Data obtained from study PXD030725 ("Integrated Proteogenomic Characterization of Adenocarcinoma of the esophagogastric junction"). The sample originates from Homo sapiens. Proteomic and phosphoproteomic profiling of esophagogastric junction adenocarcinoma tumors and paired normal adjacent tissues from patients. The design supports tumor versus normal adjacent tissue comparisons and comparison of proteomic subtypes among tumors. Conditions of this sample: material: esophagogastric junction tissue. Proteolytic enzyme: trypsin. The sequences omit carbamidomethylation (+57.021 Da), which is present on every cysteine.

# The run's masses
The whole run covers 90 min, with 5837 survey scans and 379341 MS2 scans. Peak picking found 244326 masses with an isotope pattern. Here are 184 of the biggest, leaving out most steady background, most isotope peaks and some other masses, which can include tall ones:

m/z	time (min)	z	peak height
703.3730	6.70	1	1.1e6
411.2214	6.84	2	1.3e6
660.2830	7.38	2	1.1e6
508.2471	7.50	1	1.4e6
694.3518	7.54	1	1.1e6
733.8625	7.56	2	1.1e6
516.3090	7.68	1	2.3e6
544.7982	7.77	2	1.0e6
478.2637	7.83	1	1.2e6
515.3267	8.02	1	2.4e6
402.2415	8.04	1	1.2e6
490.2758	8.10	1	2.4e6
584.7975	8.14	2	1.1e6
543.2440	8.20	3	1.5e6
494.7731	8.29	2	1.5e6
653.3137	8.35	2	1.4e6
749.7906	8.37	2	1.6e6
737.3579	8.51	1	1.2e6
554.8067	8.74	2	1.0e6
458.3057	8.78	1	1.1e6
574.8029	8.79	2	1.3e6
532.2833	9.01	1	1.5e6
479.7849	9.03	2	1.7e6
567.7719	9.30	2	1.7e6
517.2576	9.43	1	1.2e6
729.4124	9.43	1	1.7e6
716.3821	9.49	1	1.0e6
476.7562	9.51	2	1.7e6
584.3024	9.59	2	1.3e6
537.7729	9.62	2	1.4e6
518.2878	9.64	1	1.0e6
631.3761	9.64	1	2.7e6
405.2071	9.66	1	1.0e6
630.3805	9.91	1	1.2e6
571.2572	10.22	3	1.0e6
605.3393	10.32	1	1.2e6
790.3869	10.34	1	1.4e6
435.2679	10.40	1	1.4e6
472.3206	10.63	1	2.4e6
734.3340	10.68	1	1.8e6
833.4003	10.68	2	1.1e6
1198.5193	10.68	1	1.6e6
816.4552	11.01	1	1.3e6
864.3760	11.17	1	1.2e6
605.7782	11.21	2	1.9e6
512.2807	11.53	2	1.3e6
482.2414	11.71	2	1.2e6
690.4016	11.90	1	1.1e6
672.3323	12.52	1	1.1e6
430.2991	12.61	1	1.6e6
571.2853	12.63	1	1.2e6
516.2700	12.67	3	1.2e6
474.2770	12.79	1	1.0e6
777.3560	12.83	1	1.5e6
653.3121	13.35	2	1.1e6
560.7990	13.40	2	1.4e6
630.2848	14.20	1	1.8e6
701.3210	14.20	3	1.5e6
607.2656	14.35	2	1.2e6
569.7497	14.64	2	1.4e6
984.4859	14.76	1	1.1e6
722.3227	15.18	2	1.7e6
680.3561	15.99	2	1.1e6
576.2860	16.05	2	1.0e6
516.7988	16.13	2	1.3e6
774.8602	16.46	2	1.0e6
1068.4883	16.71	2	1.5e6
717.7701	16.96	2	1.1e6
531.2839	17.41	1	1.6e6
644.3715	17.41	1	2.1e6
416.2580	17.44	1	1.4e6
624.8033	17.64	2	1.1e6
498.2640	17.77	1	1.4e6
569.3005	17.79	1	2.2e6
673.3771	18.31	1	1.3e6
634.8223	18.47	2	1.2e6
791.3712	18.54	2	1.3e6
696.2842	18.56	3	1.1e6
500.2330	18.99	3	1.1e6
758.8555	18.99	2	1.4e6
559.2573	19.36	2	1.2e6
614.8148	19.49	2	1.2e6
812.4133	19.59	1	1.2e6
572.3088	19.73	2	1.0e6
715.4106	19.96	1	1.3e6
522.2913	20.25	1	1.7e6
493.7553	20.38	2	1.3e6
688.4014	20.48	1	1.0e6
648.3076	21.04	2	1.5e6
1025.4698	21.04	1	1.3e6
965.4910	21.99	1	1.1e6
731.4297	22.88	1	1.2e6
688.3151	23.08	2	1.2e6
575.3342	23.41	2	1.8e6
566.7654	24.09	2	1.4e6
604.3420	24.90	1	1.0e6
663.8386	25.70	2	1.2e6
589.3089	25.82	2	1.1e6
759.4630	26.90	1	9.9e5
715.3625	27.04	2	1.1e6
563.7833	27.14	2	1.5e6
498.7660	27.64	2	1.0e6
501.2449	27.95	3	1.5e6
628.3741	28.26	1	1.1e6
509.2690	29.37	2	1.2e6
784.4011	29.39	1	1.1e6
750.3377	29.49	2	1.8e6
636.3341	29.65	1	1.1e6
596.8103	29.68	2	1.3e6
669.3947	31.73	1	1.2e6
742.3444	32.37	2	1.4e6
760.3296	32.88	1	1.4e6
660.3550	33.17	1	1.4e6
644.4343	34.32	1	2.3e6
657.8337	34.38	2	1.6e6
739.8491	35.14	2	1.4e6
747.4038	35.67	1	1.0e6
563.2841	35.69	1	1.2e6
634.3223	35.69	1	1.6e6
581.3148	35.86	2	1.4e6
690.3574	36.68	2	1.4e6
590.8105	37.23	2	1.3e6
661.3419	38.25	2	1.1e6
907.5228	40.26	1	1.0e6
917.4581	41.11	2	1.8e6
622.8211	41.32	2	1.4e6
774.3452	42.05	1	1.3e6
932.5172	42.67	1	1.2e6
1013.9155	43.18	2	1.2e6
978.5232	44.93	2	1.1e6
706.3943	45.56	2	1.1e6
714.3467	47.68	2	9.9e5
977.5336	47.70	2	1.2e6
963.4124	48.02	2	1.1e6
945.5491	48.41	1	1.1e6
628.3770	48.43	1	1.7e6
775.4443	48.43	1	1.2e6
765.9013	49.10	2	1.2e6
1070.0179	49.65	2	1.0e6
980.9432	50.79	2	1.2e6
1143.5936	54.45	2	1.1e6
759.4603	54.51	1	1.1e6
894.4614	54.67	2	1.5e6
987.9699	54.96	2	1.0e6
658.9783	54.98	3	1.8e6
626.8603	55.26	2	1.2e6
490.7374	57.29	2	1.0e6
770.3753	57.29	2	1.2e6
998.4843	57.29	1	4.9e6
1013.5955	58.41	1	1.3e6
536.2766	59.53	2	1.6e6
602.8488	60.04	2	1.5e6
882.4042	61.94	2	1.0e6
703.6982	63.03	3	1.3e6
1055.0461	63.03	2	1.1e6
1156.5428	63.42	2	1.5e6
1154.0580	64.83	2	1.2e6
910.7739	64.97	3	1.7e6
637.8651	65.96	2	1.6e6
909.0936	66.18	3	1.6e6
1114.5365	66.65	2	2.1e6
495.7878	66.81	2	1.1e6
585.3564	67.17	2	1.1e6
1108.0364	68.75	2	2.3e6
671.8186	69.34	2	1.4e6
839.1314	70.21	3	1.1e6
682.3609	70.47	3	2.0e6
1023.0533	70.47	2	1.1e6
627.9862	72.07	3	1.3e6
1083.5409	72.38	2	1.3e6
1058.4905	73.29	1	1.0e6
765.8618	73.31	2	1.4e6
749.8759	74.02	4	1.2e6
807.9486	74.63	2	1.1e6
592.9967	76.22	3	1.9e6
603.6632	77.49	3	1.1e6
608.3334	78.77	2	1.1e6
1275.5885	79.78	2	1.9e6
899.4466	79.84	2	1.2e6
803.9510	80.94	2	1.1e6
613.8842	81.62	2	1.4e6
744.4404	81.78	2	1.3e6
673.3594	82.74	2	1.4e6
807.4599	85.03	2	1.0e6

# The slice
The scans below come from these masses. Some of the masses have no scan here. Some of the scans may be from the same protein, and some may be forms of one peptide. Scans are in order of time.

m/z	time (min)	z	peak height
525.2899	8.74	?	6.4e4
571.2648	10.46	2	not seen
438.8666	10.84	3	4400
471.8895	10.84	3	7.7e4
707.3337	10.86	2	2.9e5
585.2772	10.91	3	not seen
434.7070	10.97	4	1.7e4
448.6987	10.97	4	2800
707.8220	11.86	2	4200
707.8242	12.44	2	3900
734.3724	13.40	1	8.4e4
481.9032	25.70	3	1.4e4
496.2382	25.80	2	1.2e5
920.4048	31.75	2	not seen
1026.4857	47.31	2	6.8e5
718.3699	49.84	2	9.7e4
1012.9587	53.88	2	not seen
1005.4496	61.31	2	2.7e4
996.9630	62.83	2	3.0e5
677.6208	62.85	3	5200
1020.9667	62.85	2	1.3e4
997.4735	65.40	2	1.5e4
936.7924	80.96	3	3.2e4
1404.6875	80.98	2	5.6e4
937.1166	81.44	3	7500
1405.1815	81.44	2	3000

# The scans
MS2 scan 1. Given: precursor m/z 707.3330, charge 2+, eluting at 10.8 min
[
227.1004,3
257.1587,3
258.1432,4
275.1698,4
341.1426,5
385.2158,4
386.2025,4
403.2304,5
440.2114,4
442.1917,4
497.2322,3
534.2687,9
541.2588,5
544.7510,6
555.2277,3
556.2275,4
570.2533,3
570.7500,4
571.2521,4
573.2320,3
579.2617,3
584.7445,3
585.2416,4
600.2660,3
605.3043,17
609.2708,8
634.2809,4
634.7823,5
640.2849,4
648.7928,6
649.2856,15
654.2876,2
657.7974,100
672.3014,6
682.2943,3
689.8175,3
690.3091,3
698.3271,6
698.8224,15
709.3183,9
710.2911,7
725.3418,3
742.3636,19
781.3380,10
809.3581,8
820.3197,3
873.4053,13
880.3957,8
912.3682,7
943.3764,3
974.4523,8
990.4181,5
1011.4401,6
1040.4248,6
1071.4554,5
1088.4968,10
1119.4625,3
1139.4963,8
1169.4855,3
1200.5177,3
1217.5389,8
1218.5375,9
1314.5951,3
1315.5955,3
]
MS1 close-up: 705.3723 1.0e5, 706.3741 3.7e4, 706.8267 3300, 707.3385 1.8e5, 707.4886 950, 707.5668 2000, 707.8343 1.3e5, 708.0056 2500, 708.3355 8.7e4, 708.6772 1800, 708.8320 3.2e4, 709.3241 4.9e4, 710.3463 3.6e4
Possible peptides:
#1 VPENTMHAMQQK, probability 99%
Ions assigned: internal PE at 227.1004, y2-H2O at 257.1587, y2-NH3 at 258.1432, y2 at 275.1698, internal PEN at 341.1426, y3-H2O at 385.2158, y3-NH3 at 386.2025, y3 at 403.2304, b4 at 440.2114, internal PENT at 442.1917, y4 at 534.2687, b5 at 541.2588, y9 2+ at 544.7510, b10 2+ at 570.2533, b10 2+ isotope at 570.7500, b10 2+ 2nd isotope at 571.2521, internal PENTM at 573.2320, y10-H2O 2+ at 600.2660, y5 at 605.3043, y10 2+ at 609.2708, b11 2+ at 634.2809, b11 2+ isotope at 634.7823, y11-H2O 2+ at 648.7928, y11-NH3 2+ at 649.2856, b6-H2O at 654.2876, y11 2+ at 657.7974, b6 at 672.3014, prec-H2O 2+ at 698.3271, prec-NH3 2+ at 698.8224, internal PENTMH at 710.2911, y6-NH3 at 725.3418, y6 at 742.3636, b7 at 809.3581, y7 at 873.4053, b8 at 880.3957, y8 at 974.4523, b9 at 1011.4401, y9 at 1088.4968, b10 at 1139.4963, y10-NH3 at 1200.5177, y10 at 1217.5389, y10 isotope at 1218.5375, y11 at 1314.5951, y11 isotope at 1315.5955

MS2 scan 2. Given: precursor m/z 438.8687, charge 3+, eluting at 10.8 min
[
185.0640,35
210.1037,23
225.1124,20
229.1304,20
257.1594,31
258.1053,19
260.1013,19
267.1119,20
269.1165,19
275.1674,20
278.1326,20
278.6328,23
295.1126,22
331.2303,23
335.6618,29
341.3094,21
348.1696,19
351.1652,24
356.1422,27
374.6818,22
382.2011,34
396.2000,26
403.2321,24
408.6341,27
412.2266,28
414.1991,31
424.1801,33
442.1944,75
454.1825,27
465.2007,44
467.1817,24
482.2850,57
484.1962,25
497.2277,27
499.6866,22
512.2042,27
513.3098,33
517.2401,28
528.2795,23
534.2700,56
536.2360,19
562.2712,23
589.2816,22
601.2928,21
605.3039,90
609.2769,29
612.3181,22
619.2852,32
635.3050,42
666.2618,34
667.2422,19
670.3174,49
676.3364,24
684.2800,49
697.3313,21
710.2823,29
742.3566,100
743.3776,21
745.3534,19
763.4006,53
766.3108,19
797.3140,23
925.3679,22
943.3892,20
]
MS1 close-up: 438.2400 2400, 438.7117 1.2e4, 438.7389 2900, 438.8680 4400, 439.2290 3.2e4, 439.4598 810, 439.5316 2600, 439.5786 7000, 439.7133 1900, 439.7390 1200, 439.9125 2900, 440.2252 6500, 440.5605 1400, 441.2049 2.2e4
Compared with scan 1, this peptide measures about 99.07 Da lighter. The two peak together, so the shorter may have broken off the longer in the ion source. Recurring here: that scan's y2, y3, y4, y5, y6 and y10 2+. Moved by the same mass: that scan's b5 to 442.1944 (b4 here), b7 to 710.2823 (b6 here).
Possible peptides:
#1 PENTMHAMQQK, probability 99%
Ions assigned: y2-H2O at 257.1594, y2 at 275.1674, y3 at 403.2321, a4 at 414.1991, b4-H2O at 424.1801, b4 at 442.1944, internal NTMH at 484.1962, b9-NH3 2+ at 512.2042, y4-NH3 at 517.2401, y4 at 534.2700, y9-NH3 2+ at 536.2360, y5 at 605.3039, y10 2+ at 609.2769, b6 at 710.2823, y6 at 742.3566

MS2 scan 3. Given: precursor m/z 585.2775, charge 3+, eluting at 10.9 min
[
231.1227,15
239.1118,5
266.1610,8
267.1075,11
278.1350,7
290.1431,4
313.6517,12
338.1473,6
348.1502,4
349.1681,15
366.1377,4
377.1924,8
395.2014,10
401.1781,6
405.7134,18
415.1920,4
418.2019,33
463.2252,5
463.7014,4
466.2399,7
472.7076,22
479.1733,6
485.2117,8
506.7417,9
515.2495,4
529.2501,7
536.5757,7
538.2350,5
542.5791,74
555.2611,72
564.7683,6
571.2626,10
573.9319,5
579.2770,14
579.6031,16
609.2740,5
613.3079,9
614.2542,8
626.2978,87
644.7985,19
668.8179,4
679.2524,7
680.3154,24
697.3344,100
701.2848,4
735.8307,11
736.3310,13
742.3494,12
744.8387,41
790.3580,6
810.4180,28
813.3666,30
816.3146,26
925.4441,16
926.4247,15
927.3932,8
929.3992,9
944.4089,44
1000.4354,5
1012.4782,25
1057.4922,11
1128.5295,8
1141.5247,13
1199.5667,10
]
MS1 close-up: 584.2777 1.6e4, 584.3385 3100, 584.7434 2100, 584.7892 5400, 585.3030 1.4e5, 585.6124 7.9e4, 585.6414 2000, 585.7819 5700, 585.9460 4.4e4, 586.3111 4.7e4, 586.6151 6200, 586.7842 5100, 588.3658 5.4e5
Possible peptides:
#1 KHEAFESDLAAHQDR, probability 99%
Ions assigned: internal HE-CO at 239.1118, b2 at 266.1610, internal HE at 267.1075, y4 2+ at 278.1350, y2 at 290.1431, y5 2+ at 313.6517, internal HEA at 338.1473, y6 2+ at 349.1681, b3-H2O at 377.1924, b3 at 395.2014, y3-NH3 at 401.1781, y7 2+ at 405.7134, b7 2+ at 415.1920, y3 at 418.2019, y8 2+ at 463.2252, b8-H2O 2+ at 463.7014, b4 at 466.2399, b8 2+ at 472.7076, internal FESD at 479.1733, internal HEAF at 485.2117, y9 2+ at 506.7417, b9 2+ at 529.2501, y4-NH3 at 538.2350, y14 3+ at 542.5791, y4 at 555.2611, b10 2+ at 564.7683, y10 2+ at 571.2626, prec-H2O 3+ at 579.2770, prec-NH3 3+ at 579.6031, y5-NH3 at 609.2740, b5 at 613.3079, y5 at 626.2978, y11 2+ at 644.7985, b12 2+ at 668.8179, y12 2+ at 680.3154, y6 at 697.3344, y13-H2O 2+ at 735.8307, y13-NH3 2+ at 736.3310, b6 at 742.3494, y13 2+ at 744.8387, b14 2+ at 790.3580, y7 at 810.4180, y14 2+ at 813.3666, y8 at 925.4441, b8 at 944.4089, y9 at 1012.4782, b9 at 1057.4922, b10 at 1128.5295, y10 at 1141.5247, b11 at 1199.5667

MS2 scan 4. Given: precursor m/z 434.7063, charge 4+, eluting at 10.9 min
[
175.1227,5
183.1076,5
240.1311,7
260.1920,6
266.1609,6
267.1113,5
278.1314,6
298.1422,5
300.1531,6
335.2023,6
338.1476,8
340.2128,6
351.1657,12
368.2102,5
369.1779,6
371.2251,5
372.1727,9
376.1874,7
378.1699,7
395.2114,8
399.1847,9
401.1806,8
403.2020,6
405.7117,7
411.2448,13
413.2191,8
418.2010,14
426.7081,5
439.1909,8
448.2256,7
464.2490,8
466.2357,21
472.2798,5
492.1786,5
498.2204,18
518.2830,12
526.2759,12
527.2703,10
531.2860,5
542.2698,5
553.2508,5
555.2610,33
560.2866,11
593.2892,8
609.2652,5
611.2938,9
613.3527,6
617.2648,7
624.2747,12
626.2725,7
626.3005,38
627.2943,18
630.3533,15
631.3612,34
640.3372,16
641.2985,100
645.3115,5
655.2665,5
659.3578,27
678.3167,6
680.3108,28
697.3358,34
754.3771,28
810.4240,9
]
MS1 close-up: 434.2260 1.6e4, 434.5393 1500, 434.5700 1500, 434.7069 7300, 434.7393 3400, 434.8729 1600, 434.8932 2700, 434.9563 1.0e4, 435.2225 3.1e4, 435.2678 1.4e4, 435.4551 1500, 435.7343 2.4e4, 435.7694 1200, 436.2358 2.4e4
Possible peptides:
#1 KHEAFESD(-18.01)LAAHQDR, probability 30%
#2 KHEAFES(-18.01)DLAAHQDR, probability 25%
#3 KHEAFE(-18.01)SDLAAHQDR, probability 15%
#4 KHE(-18.01)AFESDLAAHQDR, probability 15%
Ions assigned for the first candidate: b2 at 266.1609, y4 2+ at 278.1314, internal HEA at 338.1476, internal SD(-18.01)LA at 369.1779, b3-NH3 at 378.1699, b3 at 395.2114, y3-NH3 at 401.1806, y7 2+ at 405.7117, y3 at 418.2010, b4-H2O at 448.2256, b4 at 466.2357, y10-H2O 2+ at 553.2508, y4 at 555.2610, y5-NH3 at 609.2652, y5 at 626.3005, y6-NH3 at 680.3108, y6 at 697.3358, y7 at 810.4240

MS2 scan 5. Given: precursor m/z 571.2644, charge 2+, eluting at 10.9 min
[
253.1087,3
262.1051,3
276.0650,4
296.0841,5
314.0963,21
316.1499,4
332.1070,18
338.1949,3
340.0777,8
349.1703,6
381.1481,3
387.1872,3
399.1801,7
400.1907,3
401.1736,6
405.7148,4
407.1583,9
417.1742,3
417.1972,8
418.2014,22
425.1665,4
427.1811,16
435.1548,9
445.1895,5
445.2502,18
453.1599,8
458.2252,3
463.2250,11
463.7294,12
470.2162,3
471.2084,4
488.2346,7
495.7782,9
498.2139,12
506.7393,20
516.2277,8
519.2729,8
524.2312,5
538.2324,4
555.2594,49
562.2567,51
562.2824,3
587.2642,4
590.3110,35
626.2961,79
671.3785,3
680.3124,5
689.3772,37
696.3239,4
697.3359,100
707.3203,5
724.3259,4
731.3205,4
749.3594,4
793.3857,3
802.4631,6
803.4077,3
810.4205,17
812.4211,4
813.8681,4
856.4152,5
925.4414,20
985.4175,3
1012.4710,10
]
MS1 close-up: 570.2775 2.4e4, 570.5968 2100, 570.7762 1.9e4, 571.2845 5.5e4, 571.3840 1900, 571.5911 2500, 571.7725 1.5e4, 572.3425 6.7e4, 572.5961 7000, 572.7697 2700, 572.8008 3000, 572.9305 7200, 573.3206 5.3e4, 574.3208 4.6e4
Compared with scan 3, the neutral mass is about 612.30 Da lighter. Recurring here: scan 3's y6, y6 2+, y7, y7 2+, y8, y8 2+, y9 and y9 2+. Shifted by that mass: scan 3's b8 to 332.1070 (b3 here), b9 to 445.1895 (b4 here), b10 to 516.2277 (b5 here), b11 to 587.2642 (b6 here).
Possible peptides:
#1 ESDLAAHQDR, probability 99%
Ions assigned: b3-H2O at 314.0963, internal SDL at 316.1499, b3 at 332.1070, y6 2+ at 349.1703, internal HQD at 381.1481, internal SDLA at 387.1872, y3-H2O at 400.1907, y3-NH3 at 401.1736, y7 2+ at 405.7148, a4 at 417.1972, y3 at 418.2014, b4-H2O at 427.1811, b4 at 445.1895, y8 2+ at 463.2250, y8 2+ isotope at 463.7294, a5 at 488.2346, b5-H2O at 498.2139, y9 2+ at 506.7393, b5 at 516.2277, y4-NH3 at 538.2324, y4 at 555.2594, prec-H2O 2+ at 562.2567, b6 at 587.2642, y5 at 626.2961, y6-NH3 at 680.3124, a7 at 696.3239, y6 at 697.3359, b7 at 724.3259, y7-NH3 at 793.3857, y7 at 810.4205, y8 at 925.4414, y9 at 1012.4710

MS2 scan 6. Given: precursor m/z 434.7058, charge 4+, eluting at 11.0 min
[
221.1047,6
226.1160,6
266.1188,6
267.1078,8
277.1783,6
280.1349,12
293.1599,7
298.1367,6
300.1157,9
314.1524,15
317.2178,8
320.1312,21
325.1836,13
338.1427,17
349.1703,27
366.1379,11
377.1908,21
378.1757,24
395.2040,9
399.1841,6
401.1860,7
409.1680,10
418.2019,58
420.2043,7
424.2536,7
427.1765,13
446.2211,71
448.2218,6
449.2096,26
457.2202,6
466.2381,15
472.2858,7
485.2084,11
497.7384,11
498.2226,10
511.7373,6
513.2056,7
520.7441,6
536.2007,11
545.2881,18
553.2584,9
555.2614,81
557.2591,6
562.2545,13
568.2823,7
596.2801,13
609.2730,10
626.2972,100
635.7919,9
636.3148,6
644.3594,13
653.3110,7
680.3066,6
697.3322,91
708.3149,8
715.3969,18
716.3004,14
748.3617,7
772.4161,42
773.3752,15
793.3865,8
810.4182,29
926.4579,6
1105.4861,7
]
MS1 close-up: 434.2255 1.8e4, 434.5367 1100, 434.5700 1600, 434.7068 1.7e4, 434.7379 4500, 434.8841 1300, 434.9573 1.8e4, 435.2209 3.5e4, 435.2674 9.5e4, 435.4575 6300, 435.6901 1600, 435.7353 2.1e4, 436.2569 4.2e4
Possible peptides:
#1 KHEAFESD(-18.01)LAAHQDR, probability 45%
#2 KHEAFES(-18.01)DLAAHQDR, probability 40%
Ions assigned for the first candidate: internal HE at 267.1078, internal SD(-18.01)L at 298.1367, internal HEA-H2O at 320.1312, internal HEA at 338.1427, y6 2+ at 349.1703, b3-H2O at 377.1908, b3-NH3 at 378.1757, b3 at 395.2040, y3 at 418.2019, b4-NH3 at 449.2096, b4 at 466.2381, internal HEAF at 485.2084, y9 2+ at 497.7384, y10-H2O 2+ at 553.2584, y4 at 555.2614, y10 2+ at 562.2545, b5-NH3 at 596.2801, y5-NH3 at 609.2730, y5 at 626.2972, y11 2+ at 635.7919, y6-NH3 at 680.3066, y6 at 697.3322, y7-NH3 at 793.3865, y7 at 810.4182, y10-H2O at 1105.4861

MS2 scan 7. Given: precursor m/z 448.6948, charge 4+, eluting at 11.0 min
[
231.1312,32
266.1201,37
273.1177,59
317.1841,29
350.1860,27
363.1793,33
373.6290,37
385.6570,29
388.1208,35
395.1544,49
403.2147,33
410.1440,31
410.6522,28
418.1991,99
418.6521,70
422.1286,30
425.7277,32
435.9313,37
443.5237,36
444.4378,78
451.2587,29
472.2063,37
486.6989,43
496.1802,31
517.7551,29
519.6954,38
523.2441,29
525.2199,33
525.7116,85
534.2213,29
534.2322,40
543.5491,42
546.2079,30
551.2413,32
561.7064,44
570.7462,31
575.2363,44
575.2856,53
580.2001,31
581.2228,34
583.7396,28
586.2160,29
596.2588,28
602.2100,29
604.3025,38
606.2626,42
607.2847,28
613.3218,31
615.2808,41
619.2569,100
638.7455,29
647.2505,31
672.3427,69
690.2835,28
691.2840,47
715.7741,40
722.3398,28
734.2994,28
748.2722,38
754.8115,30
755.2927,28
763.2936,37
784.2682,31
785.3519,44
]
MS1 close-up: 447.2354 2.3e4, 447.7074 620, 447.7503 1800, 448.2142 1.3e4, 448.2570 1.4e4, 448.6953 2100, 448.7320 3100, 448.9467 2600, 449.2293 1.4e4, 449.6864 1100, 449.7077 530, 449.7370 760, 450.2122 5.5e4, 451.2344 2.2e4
Possible peptides: not identified

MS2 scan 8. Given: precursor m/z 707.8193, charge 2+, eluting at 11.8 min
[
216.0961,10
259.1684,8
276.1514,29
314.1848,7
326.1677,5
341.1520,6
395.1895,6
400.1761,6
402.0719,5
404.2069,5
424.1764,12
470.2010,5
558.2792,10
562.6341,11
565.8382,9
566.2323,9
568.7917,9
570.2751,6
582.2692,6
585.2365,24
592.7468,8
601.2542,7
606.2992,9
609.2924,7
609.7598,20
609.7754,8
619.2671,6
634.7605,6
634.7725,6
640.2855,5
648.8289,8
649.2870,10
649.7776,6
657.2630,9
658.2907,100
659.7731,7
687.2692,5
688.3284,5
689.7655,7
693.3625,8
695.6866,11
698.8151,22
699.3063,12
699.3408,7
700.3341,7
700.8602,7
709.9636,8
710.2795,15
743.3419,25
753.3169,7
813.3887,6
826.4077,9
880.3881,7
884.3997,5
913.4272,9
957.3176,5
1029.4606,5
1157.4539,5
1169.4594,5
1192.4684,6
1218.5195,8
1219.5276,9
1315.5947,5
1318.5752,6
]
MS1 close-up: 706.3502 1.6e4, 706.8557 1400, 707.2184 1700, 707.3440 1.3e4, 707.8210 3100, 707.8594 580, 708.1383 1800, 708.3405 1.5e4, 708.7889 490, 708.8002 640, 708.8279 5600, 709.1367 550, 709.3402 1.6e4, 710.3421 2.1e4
Compared with scan 1, this peptide measures about 0.97 Da heavier. Recurring here: that scan's b8. Moved by the same mass, divided by the ion's charge: that scan's b11 2+ to 634.7725, y3 to 404.2069, y6 to 743.3419, y10 to 1218.5195, y10 2+ to 609.7598.
Possible peptides:
#1 VPENTMHAMQQ(+0.98)K, probability 90%
Ions assigned: internal NT at 216.0961, y2 at 276.1514, b3 at 326.1677, y3 at 404.2069, y10-NH3 2+ at 601.2542, y5 at 606.2992, y10 2+ at 609.7598, b11 2+ at 634.7725, y11-H2O 2+ at 649.2870, y11-NH3 2+ at 649.7776, y11 2+ at 658.2907, prec-H2O 2+ at 698.8151, prec-NH3 2+ at 699.3063, y6 at 743.3419, b8 at 880.3881, y10 at 1218.5195, y10 isotope at 1219.5276, y11 at 1315.5947

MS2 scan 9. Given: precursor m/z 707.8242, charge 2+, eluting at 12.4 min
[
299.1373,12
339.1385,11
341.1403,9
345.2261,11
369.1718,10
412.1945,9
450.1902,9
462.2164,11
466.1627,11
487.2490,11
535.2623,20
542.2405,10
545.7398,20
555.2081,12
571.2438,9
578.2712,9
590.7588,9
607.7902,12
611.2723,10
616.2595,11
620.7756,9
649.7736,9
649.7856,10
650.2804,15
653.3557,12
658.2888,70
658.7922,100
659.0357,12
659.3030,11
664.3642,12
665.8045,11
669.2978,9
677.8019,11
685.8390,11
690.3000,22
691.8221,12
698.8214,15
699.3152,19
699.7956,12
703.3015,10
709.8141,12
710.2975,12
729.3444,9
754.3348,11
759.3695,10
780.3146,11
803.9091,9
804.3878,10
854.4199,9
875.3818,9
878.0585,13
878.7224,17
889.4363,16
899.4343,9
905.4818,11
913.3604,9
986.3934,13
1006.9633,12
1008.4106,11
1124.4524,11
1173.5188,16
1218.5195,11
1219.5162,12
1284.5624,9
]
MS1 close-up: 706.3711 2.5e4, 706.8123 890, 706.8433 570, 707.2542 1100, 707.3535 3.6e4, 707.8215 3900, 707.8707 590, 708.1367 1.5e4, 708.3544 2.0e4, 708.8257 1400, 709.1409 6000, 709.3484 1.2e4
Possible peptides:
#1 VPENTMHAMQQ(+0.98)K, probability 15%
#2 VPEN(+0.98)TMHAMQQK, probability 10%
#3 VPENTMHAMQ(+0.98)QK, probability 10%
Ions assigned for the first candidate: y4 at 535.2623, y11-NH3 2+ at 649.7736, y11 2+ at 658.2888, y11 2+ isotope at 658.7922, prec-H2O 2+ at 698.8214, prec-NH3 2+ at 699.3152, y10 at 1218.5195, y10 isotope at 1219.5162

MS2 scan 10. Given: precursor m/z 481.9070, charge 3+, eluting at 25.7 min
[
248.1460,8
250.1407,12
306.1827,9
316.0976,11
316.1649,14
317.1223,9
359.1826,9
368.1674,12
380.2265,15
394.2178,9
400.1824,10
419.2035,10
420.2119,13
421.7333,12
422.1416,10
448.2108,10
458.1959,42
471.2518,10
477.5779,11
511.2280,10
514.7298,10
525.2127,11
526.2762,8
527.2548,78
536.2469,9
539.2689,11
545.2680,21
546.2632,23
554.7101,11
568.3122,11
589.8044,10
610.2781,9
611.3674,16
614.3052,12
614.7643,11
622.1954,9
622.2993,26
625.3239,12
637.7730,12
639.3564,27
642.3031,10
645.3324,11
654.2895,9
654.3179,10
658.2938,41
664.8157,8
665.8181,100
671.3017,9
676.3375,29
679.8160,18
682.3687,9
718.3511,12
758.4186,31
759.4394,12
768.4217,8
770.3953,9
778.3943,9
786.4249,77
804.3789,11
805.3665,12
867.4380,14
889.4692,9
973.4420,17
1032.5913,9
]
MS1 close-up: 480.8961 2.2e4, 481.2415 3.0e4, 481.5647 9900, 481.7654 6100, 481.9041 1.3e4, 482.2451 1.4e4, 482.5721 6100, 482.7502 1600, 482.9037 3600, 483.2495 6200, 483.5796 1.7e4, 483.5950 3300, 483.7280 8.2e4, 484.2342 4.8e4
Possible peptides: none found

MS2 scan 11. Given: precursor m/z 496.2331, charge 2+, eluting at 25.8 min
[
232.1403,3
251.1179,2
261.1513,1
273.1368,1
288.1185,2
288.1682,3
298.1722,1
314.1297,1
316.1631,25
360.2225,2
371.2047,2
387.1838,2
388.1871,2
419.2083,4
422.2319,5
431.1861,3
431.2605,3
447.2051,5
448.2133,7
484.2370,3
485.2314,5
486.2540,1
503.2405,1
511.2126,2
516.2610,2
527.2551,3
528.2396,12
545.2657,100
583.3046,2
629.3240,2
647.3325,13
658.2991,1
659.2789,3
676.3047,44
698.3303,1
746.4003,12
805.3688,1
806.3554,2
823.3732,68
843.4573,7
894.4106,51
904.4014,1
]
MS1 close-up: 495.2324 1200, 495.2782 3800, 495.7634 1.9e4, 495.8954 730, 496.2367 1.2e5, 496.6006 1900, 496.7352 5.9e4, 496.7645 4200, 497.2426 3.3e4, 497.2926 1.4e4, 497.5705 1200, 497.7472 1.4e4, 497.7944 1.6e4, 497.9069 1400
Possible peptides:
#1 PAFMPSEGR, probability 99%
Ions assigned: y2 at 232.1403, y5 2+ at 273.1368, a3 at 288.1682, b3 at 316.1631, a4 at 419.2083, y4-NH3 at 431.1861, b4 at 447.2051, y4 at 448.2133, y5-H2O at 527.2551, y5-NH3 at 528.2396, y5 at 545.2657, y6-H2O at 658.2991, y6-NH3 at 659.2789, y6 at 676.3047, y7-H2O at 805.3688, y7 at 823.3732, y8 at 894.4106

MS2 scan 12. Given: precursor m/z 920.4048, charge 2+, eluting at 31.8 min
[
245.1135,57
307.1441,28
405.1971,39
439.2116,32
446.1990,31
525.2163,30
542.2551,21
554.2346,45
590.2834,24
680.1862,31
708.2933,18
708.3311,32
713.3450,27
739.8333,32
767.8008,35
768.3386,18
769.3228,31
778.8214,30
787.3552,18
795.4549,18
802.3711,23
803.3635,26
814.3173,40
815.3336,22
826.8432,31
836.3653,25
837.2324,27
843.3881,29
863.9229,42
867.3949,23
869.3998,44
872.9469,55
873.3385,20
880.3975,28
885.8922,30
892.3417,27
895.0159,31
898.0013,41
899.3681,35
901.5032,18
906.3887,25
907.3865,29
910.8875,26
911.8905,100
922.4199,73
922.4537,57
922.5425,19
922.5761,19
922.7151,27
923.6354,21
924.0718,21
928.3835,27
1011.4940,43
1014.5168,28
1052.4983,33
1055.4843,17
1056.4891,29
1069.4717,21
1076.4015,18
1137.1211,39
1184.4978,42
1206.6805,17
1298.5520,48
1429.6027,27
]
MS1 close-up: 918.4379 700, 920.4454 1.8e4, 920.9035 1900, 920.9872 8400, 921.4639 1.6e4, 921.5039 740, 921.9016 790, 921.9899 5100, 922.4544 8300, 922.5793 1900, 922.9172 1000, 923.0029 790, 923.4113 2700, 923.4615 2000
Possible peptides:
#1 AVNQENEQLMEDYEK, probability 75%
Ions assigned: y3 at 439.2116, b5-NH3 at 525.2163, b5 at 542.2551, y4 at 554.2346, y12-H2O 2+ at 769.3228, y6 at 814.3173, y13-NH3 2+ at 826.8432, prec-NH3 2+ at 911.8905, y8 at 1055.4843, y9 at 1184.4978, y10 at 1298.5520

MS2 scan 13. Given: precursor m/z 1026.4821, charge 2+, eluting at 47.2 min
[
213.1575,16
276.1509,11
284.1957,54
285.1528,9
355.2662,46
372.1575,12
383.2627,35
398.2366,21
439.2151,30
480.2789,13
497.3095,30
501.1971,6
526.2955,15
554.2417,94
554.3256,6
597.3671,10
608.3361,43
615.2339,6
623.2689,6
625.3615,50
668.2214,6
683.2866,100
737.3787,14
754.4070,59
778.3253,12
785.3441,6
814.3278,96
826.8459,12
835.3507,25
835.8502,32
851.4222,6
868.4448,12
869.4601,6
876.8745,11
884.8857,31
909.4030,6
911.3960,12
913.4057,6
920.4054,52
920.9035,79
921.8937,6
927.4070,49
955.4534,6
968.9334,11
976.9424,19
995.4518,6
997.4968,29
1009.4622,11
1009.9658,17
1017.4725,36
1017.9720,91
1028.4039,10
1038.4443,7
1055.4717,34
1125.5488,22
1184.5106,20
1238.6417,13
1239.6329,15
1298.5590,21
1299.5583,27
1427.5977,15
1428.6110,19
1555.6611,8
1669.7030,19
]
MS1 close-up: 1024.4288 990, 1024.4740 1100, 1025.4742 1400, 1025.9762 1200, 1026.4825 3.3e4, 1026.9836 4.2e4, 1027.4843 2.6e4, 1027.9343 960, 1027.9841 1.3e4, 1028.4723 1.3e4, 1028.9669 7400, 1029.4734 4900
Possible peptides:
#1 VLAVNQENEQLMEDYEK, probability 99%
Ions assigned: b2 at 213.1575, y2 at 276.1509, b3 at 284.1957, internal AVN at 285.1528, a4 at 355.2662, b4 at 383.2627, internal LAVN at 398.2366, y3 at 439.2151, b5-NH3 at 480.2789, b5 at 497.3095, y4 at 554.2417, a6 at 597.3671, b6-NH3 at 608.3361, b6 at 625.3615, y5 at 683.2866, b7-NH3 at 737.3787, b7 at 754.4070, y12 2+ at 778.3253, y6 at 814.3278, y13-NH3 2+ at 826.8459, y13 2+ at 835.3507, y13 2+ isotope at 835.8502, b8-NH3 at 851.4222, b8 at 868.4448, y14 2+ at 884.8857, y7-H2O at 909.4030, y15-H2O 2+ at 911.3960, y15 2+ at 920.4054, y15 2+ isotope at 920.9035, y7 at 927.4070, y16 2+ at 976.9424, b9 at 997.4968, prec-H2O 2+ at 1017.4725, prec-NH3 2+ at 1017.9720, y8-NH3 at 1038.4443, y8 at 1055.4717, b10 at 1125.5488, y9 at 1184.5106, b11 at 1238.6417, y10 at 1298.5590, y10 isotope at 1299.5583, y11 at 1427.5977, y11 isotope at 1428.6110, y12 at 1555.6611, y13 at 1669.7030

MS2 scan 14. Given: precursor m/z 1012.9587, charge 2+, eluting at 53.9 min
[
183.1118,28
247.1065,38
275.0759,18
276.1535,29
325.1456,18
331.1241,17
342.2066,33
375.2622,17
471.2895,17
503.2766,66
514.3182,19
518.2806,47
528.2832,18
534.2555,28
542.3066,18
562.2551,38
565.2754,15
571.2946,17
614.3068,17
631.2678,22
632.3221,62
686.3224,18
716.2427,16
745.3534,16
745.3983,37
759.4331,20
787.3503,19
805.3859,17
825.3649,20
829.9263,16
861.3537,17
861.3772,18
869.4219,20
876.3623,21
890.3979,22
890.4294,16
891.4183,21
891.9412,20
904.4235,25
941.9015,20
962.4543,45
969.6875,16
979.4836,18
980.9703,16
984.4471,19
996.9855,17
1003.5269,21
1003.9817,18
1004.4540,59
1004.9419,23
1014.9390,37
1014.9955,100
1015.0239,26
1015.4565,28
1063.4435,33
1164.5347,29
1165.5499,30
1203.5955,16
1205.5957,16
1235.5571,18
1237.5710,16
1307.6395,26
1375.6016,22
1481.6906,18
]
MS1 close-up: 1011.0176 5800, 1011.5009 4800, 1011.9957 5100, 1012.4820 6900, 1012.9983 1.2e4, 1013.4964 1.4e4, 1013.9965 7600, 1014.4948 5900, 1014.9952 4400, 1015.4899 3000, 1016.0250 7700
Possible peptides:
#1 M(+15.99)VSDINNAW(+15.99)GCLEQVEK, probability 90%
Ions assigned: b2-CH4SO at 183.1118, b2 at 247.1065, y2 at 276.1535, y4 at 503.2766, a5 at 534.2555, b5 at 562.2551, y5-H2O at 614.3068, y5 at 632.3221, y6 at 745.3983, b8 at 861.3772, y8 at 962.4543, prec-NH3 2+ at 1004.4540, b9 at 1063.4435, y9 at 1164.5347, y10 at 1235.5571, b12-H2O at 1375.6016

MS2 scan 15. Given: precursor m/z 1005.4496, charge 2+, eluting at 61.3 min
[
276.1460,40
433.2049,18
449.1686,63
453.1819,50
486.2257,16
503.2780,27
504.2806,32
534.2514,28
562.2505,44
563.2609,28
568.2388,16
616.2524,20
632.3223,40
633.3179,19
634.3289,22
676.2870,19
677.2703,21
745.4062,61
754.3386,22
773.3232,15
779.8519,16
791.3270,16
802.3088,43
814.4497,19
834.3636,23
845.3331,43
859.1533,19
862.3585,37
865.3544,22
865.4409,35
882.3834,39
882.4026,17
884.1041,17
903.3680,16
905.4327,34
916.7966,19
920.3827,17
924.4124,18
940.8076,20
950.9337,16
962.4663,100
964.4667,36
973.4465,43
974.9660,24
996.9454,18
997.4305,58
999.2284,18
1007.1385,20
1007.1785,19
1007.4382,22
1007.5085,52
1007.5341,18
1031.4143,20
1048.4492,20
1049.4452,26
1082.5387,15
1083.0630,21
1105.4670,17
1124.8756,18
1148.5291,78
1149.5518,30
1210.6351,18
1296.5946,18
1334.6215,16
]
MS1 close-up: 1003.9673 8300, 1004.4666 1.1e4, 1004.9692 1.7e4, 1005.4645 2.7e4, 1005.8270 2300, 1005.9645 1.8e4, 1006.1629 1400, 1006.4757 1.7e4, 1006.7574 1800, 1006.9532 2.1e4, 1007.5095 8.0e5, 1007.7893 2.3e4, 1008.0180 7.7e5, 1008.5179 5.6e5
Compared with scan 14, the neutral mass is about 15.02 Da lighter. Recurring here: scan 14's b5, y4, y5, y6 and y8. Moved by the same mass: that scan's b9 to 1048.4492.
Possible peptides:
#1 M(+15.99)VSDINN(+0.98)AWGCLEQVEK, probability 65%
#2 M(+15.99)VSDIN(+0.98)NAWGCLEQVEK, probability 35%
Ions assigned for the first candidate: b4 at 449.1686, y4 at 503.2780, b5 at 562.2505, y5 at 632.3223, b6 at 676.2870, y6 at 745.4062, b7-H2O at 773.3232, b7 at 791.3270, a8 at 834.3636, b8-NH3 at 845.3331, b8 at 862.3585, y15 2+ at 882.4026, y7 at 905.4327, y8 at 962.4663, prec-CH4SO 2+ at 973.4465, prec-NH3 2+ at 996.9454, b9-NH3 at 1031.4143, b9 at 1048.4492, b10 at 1105.4670, y9 at 1148.5291, y11 at 1334.6215

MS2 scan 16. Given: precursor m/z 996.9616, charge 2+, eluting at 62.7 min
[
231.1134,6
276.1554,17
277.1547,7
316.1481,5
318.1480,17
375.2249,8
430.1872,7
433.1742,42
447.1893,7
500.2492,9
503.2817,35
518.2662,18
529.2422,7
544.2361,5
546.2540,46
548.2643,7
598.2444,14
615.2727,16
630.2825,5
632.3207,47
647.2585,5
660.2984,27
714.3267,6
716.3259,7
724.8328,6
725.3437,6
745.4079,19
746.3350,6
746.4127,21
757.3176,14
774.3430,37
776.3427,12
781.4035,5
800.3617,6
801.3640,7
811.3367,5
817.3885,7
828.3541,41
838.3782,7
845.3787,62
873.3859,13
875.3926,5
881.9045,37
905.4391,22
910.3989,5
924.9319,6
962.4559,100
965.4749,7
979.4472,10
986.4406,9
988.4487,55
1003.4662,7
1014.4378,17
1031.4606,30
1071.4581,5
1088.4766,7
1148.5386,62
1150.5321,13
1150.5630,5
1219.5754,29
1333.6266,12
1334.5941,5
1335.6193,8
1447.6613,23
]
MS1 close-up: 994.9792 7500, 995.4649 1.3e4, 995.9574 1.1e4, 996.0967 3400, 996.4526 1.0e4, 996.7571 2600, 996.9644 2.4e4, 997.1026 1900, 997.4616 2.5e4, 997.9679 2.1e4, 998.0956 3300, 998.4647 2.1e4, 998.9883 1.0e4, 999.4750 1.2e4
Relative to scan 14, this peptide measures about 31.99 Da lighter. Shared peaks include that scan's y2, y4, y5, y6 and y8. Moved by the same mass: that scan's b9 to 1031.4606.
Possible peptides:
#1 MVSDINNAWGCLEQVEK, probability 99%
Ions assigned: b2 at 231.1134, y2 at 276.1554, internal SDI at 316.1481, b3 at 318.1480, y3 at 375.2249, b4 at 433.1742, y4 at 503.2817, a5 at 518.2662, b5 at 546.2540, y5 at 632.3207, b6 at 660.2984, y6 at 745.4079, b7-NH3 at 757.3176, b7 at 774.3430, a8 at 817.3885, b8-NH3 at 828.3541, b8 at 845.3787, y15-NH3 2+ at 873.3859, y15 2+ at 881.9045, y7 at 905.4391, y8 at 962.4559, prec-NH3 2+ at 988.4487, a9 at 1003.4662, b9-NH3 at 1014.4378, b9 at 1031.4606, b10-NH3 at 1071.4581, b10 at 1088.4766, y9 at 1148.5386, y10 at 1219.5754, y11 at 1333.6266, y12 at 1447.6613

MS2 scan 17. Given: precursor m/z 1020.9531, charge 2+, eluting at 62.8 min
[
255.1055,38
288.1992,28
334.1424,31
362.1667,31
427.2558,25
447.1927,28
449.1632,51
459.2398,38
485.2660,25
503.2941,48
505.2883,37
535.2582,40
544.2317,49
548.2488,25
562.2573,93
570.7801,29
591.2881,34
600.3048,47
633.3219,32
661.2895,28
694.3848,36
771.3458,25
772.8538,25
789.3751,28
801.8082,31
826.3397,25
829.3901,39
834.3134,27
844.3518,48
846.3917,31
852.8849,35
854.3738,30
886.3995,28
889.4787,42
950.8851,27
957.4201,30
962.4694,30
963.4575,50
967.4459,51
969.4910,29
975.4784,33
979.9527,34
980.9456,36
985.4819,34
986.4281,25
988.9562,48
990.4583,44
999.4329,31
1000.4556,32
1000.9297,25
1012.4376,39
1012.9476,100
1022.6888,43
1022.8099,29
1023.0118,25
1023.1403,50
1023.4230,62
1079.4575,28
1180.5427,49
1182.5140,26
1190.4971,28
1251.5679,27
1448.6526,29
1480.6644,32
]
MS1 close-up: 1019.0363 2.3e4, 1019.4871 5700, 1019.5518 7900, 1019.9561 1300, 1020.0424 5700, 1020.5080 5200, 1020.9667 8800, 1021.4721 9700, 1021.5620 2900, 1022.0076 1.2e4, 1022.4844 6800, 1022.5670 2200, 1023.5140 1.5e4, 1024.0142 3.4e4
Possible peptides:
#1 M(+15.99)VSDINNAW(+31.99)GCLEQVEK, probability 35%
Ions assigned: b3 at 334.1424, b4 at 449.1632, y4-H2O at 485.2660, b5 at 562.2573, b8-NH3 at 844.3518, y14 2+ at 854.3738, y8 at 962.4694, prec-CH4SO 2+ at 988.9562, prec-NH3 2+ at 1012.4376, b9 at 1079.4575, y9 at 1180.5427, y10 at 1251.5679

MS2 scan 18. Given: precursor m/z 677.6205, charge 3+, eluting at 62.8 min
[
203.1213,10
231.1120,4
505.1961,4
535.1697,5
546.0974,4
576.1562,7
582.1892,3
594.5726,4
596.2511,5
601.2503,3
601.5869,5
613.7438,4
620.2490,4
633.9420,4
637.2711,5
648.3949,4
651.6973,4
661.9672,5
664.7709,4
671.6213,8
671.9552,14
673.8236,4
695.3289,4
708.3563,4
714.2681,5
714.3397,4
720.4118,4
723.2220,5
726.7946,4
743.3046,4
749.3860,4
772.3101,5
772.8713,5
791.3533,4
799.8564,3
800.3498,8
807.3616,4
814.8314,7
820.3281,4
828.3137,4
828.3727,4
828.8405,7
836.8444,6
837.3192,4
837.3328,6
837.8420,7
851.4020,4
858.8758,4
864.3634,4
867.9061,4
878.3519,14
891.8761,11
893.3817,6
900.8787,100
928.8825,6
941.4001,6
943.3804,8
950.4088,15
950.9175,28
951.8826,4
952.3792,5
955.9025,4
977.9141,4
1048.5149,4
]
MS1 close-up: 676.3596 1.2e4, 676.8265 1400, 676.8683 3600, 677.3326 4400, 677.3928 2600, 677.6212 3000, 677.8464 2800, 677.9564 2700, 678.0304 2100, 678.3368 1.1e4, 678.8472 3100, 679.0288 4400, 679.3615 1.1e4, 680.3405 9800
Possible peptides: unidentified

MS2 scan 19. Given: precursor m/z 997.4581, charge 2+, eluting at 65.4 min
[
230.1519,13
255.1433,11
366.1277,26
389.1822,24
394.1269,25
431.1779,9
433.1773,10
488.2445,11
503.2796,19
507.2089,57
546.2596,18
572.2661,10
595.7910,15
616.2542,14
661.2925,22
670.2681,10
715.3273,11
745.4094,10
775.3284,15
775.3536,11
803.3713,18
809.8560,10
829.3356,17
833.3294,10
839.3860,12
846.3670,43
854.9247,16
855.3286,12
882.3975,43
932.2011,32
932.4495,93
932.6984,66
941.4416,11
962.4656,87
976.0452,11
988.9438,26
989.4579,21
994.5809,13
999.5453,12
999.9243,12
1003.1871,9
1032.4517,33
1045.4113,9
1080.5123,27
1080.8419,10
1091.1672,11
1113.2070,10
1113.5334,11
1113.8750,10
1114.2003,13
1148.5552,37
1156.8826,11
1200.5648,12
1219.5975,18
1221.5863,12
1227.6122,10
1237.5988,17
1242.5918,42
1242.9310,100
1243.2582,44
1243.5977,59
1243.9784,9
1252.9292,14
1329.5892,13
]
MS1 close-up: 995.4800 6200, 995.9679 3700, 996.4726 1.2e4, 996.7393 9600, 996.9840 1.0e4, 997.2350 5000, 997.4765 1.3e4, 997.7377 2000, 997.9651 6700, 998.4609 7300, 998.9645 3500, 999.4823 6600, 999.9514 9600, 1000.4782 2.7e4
Relative to scan 16, the neutral mass is about 0.99 Da heavier. Shared peaks include scan 16's b4, b5, y4, y6, y8, y9 and y10. Moved by the same mass, divided by the ion's charge: that scan's b6 to 661.2925, b7 to 775.3284, b8 to 846.3670, b9 to 1032.4517, y15 2+ to 882.3975.
Possible peptides:
#1 MVSDIN(+0.98)NAWGCLEQVEK, probability 90%
#2 MVSDINN(+0.98)AWGCLEQVEK, probability 5%
Ions assigned for the first candidate: internal SDIN(+0.98) at 431.1779, b4 at 433.1773, y4 at 503.2796, b5 at 546.2596, b6 at 661.2925, y6 at 745.4094, b7 at 775.3284, b8-NH3 at 829.3356, b8 at 846.3670, y15 2+ at 882.3975, y8 at 962.4656, prec-NH3 2+ at 988.9438, b9 at 1032.4517, y9 at 1148.5552, y10 at 1219.5975

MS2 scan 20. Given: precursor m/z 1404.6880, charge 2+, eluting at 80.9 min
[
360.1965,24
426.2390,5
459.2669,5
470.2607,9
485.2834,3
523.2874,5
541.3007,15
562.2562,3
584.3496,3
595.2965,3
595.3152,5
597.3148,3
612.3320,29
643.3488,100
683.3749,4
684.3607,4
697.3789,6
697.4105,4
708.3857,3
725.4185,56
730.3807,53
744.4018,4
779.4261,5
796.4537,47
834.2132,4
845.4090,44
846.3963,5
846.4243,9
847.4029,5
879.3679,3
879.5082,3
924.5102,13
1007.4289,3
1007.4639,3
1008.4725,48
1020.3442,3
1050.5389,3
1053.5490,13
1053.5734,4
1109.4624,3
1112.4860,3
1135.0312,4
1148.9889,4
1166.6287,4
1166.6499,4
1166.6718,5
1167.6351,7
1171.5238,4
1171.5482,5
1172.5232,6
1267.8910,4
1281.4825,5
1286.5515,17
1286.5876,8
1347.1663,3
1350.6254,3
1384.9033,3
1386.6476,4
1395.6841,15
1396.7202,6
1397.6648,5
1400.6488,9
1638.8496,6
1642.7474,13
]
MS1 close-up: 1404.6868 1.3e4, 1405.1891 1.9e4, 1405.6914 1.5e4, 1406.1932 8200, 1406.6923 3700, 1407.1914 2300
Possible peptides:
#1 VEQIAAIAQELNELDYYDSPSVNAR, probability 99%
Ions assigned: y3 at 360.1965, y4 at 459.2669, b4 at 470.2607, b5-H2O at 523.2874, b5 at 541.3007, b6-NH3 at 595.3152, b6 at 612.3320, y6 at 643.3488, b7-NH3 at 708.3857, b7 at 725.4185, y7 at 730.3807, b8-NH3 at 779.4261, b8 at 796.4537, y8 at 845.4090, b9 at 924.5102, y9 at 1008.4725, b10 at 1053.5490, b11 at 1166.6499, y10 at 1171.5482, y11 at 1286.5515, prec-H2O 2+ at 1395.6841, y14 at 1642.7474

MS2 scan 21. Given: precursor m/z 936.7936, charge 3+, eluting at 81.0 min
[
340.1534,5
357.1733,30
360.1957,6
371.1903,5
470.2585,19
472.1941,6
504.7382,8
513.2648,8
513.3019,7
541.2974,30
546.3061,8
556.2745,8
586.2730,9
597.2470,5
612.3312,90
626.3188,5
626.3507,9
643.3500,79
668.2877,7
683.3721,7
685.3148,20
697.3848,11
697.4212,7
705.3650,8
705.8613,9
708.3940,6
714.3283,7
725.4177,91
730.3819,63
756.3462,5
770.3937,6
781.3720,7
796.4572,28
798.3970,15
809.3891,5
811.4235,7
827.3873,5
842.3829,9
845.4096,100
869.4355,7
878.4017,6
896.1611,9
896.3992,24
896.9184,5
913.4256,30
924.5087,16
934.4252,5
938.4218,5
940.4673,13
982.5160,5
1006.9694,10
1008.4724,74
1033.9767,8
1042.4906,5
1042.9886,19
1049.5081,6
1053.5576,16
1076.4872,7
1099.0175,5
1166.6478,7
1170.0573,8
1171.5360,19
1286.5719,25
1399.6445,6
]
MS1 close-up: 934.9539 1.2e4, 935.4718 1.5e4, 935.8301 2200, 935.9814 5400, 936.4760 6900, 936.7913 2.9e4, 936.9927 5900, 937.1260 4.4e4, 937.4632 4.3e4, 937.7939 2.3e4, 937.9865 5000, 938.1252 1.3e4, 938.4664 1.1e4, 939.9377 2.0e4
The same neutral mass as scan 20, in a different charge state and at about the same time. Shared peaks include scan 20's b11, y3, y6, y7, y8, y9, y10 and y11.
Possible peptides:
#1 VEQIAAIAQELNELDYYDSPSVNAR, probability 99%
Ions assigned: b3-NH3 at 340.1534, b3 at 357.1733, y3 at 360.1957, internal EQI at 371.1903, b4 at 470.2585, y9 2+ at 504.7382, a5 at 513.3019, b5 at 541.2974, y5 at 546.3061, y10 2+ at 586.2730, b6 at 612.3312, y6-NH3 at 626.3188, y6 at 643.3500, a7 at 697.4212, b7-NH3 at 708.3940, b7 at 725.4177, y7 at 730.3819, y13-NH3 2+ at 756.3462, b8 at 796.4572, y8-H2O at 827.3873, y8 at 845.4096, y15 2+ at 878.4017, b9 at 924.5087, y16-NH3 2+ at 934.4252, y17 2+ at 1006.9694, y9 at 1008.4724, y18-NH3 2+ at 1033.9767, y18 2+ at 1042.4906, b10 at 1053.5576, y19 2+ at 1099.0175, b11 at 1166.6478, y21 2+ at 1170.0573, y10 at 1171.5360, y11 at 1286.5719, y12 at 1399.6445

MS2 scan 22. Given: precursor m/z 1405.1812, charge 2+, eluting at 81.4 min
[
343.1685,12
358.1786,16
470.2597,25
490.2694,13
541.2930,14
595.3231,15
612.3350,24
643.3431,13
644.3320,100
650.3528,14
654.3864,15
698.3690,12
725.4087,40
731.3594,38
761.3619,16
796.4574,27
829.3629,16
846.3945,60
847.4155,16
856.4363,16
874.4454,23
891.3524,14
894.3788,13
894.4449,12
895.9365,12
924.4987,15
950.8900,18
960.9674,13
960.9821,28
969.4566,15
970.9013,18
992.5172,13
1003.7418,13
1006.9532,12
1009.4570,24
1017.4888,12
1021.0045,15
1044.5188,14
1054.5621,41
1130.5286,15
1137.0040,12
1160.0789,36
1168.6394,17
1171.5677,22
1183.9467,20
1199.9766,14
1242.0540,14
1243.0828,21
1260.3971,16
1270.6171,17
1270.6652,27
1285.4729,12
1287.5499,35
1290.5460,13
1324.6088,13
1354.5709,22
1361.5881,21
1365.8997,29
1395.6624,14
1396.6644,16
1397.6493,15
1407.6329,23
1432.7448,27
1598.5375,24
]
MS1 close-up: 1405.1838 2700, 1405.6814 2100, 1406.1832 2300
Against scan 20, the neutral mass is about 0.99 Da heavier. Shared peaks include scan 20's b4, b5, b6, b7, b8 and b9. Moved by the same mass: scan 20's y6 to 644.3320, y7 to 731.3594, y8 to 846.3945, y9 to 1009.4570, y11 to 1287.5499.
Possible peptides:
#1 VEQIAAIAQELNELDYYDSPSVN(+0.98)AR, probability 60%
Ions assigned: y3-H2O at 343.1685, b4 at 470.2597, b5 at 541.2930, b6 at 612.3350, y6 at 644.3320, b7 at 725.4087, y7 at 731.3594, b8 at 796.4574, y8-NH3 at 829.3629, y8 at 846.3945, b9 at 924.4987, y9 at 1009.4570, y11 at 1287.5499, prec-NH3 2+ at 1396.6644

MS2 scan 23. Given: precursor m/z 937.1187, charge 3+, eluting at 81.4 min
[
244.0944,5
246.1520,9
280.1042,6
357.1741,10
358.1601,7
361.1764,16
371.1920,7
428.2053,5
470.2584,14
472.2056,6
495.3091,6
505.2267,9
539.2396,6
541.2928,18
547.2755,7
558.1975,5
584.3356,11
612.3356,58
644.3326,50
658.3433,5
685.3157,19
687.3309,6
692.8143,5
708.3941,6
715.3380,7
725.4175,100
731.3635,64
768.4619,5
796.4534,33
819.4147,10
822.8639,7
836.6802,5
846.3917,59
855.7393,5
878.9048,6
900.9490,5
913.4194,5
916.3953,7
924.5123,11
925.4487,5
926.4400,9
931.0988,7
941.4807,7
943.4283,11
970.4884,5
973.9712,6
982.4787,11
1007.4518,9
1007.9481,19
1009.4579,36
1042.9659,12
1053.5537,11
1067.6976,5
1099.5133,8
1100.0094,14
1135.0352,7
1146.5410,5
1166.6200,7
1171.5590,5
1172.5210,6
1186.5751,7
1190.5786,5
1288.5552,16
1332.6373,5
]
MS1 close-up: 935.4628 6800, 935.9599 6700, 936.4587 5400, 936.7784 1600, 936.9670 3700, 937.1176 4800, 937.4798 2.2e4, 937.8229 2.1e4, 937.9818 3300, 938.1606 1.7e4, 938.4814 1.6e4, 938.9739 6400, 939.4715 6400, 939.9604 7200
Compared with scan 20, the neutral mass is about 0.97 Da heavier. Shared peaks include scan 20's b4, b5, b6, b7, b8, b9 and b10. Moved by the same mass: scan 20's y3 to 361.1764, y6 to 644.3326, y7 to 731.3635, y8 to 846.3917, y9 to 1009.4579.
Possible peptides:
#1 VEQIAAIAQELNELDYYDSPSVN(+0.98)AR, probability 98%
Ions assigned: y2 at 246.1520, b3 at 357.1741, internal ELD at 358.1601, y3 at 361.1764, internal EQI at 371.1920, b4 at 470.2584, internal NELD at 472.2056, y9 2+ at 505.2267, b5 at 541.2928, y5 at 547.2755, a6 at 584.3356, b6 at 612.3356, y6 at 644.3326, b7-NH3 at 708.3941, b7 at 725.4175, y7 at 731.3635, a8 at 768.4619, b8 at 796.4534, y8 at 846.3917, y15 2+ at 878.9048, b9 at 924.5123, y16 2+ at 943.4283, y17 2+ at 1007.4518, y17 2+ isotope at 1007.9481, y9 at 1009.4579, y18 2+ at 1042.9659, b10 at 1053.5537, y19 2+ at 1099.5133, y19 2+ isotope at 1100.0094, y20 2+ at 1135.0352, b11 at 1166.6200, y10 at 1172.5210

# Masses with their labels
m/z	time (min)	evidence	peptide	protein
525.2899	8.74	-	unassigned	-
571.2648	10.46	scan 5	ESDLAAHQDR	ACTN1 (or a close relative)
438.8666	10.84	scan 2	PENTMHAMQQK	ACTN1
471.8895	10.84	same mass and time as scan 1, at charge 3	VPENTMHAMQQK	ACTN1
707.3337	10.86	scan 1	VPENTMHAMQQK	ACTN1
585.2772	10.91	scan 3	KHEAFESDLAAHQDR	ACTN1 (or a close relative)
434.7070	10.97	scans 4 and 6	KHEAFESD(-18.01)LAAHQDR (site uncertain)	ACTN1 (or a close relative)
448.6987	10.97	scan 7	unassigned	-
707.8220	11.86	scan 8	VPENTMHAMQQ(+0.98)K	ACTN1
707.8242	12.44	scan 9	VPENTMHAMQQ(+0.98)K (only a guess)	ACTN1, if the peptide is right
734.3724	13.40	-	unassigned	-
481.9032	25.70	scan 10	unassigned	-
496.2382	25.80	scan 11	PAFMPSEGR	ACTN1
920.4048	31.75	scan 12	AVNQENEQLMEDYEK (uncertain)	ACTN1, if the peptide is right
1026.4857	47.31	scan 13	VLAVNQENEQLMEDYEK	ACTN1
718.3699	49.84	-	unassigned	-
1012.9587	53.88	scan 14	M(+15.99)VSDINNAW(+15.99)GCLEQVEK	ACTN1
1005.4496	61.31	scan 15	M(+15.99)VSDINN(+0.98)AWGCLEQVEK (site uncertain)	ACTN1
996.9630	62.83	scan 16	MVSDINNAWGCLEQVEK	ACTN1
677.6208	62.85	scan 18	unassigned	-
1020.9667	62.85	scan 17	M(+15.99)VSDINNAW(+31.99)GCLEQVEK (only a guess)	ACTN1, if the peptide is right
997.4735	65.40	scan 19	MVSDIN(+0.98)NAWGCLEQVEK (site uncertain)	ACTN1
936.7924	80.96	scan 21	VEQIAAIAQELNELDYYDSPSVNAR	ACTN1
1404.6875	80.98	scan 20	VEQIAAIAQELNELDYYDSPSVNAR	ACTN1
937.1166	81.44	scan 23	VEQIAAIAQELNELDYYDSPSVN(+0.98)AR	ACTN1
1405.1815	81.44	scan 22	VEQIAAIAQELNELDYYDSPSVN(+0.98)AR (uncertain)	ACTN1, if the peptide is right

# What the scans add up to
- Scans 1, 2, 3, 4, 5, 6, 8, 11, 13, 14, 15, 16, 19, 20, 21 and 23: 8 peptides of Alpha-actinin-1 (ACTN1, P12814). These scans cover residues 265-281, 301-312, 351-376 and 436-475 of its 892 residues. 2 of the peptides could also come from a close relative. Scans 9, 12, 17 and 22 may belong here too.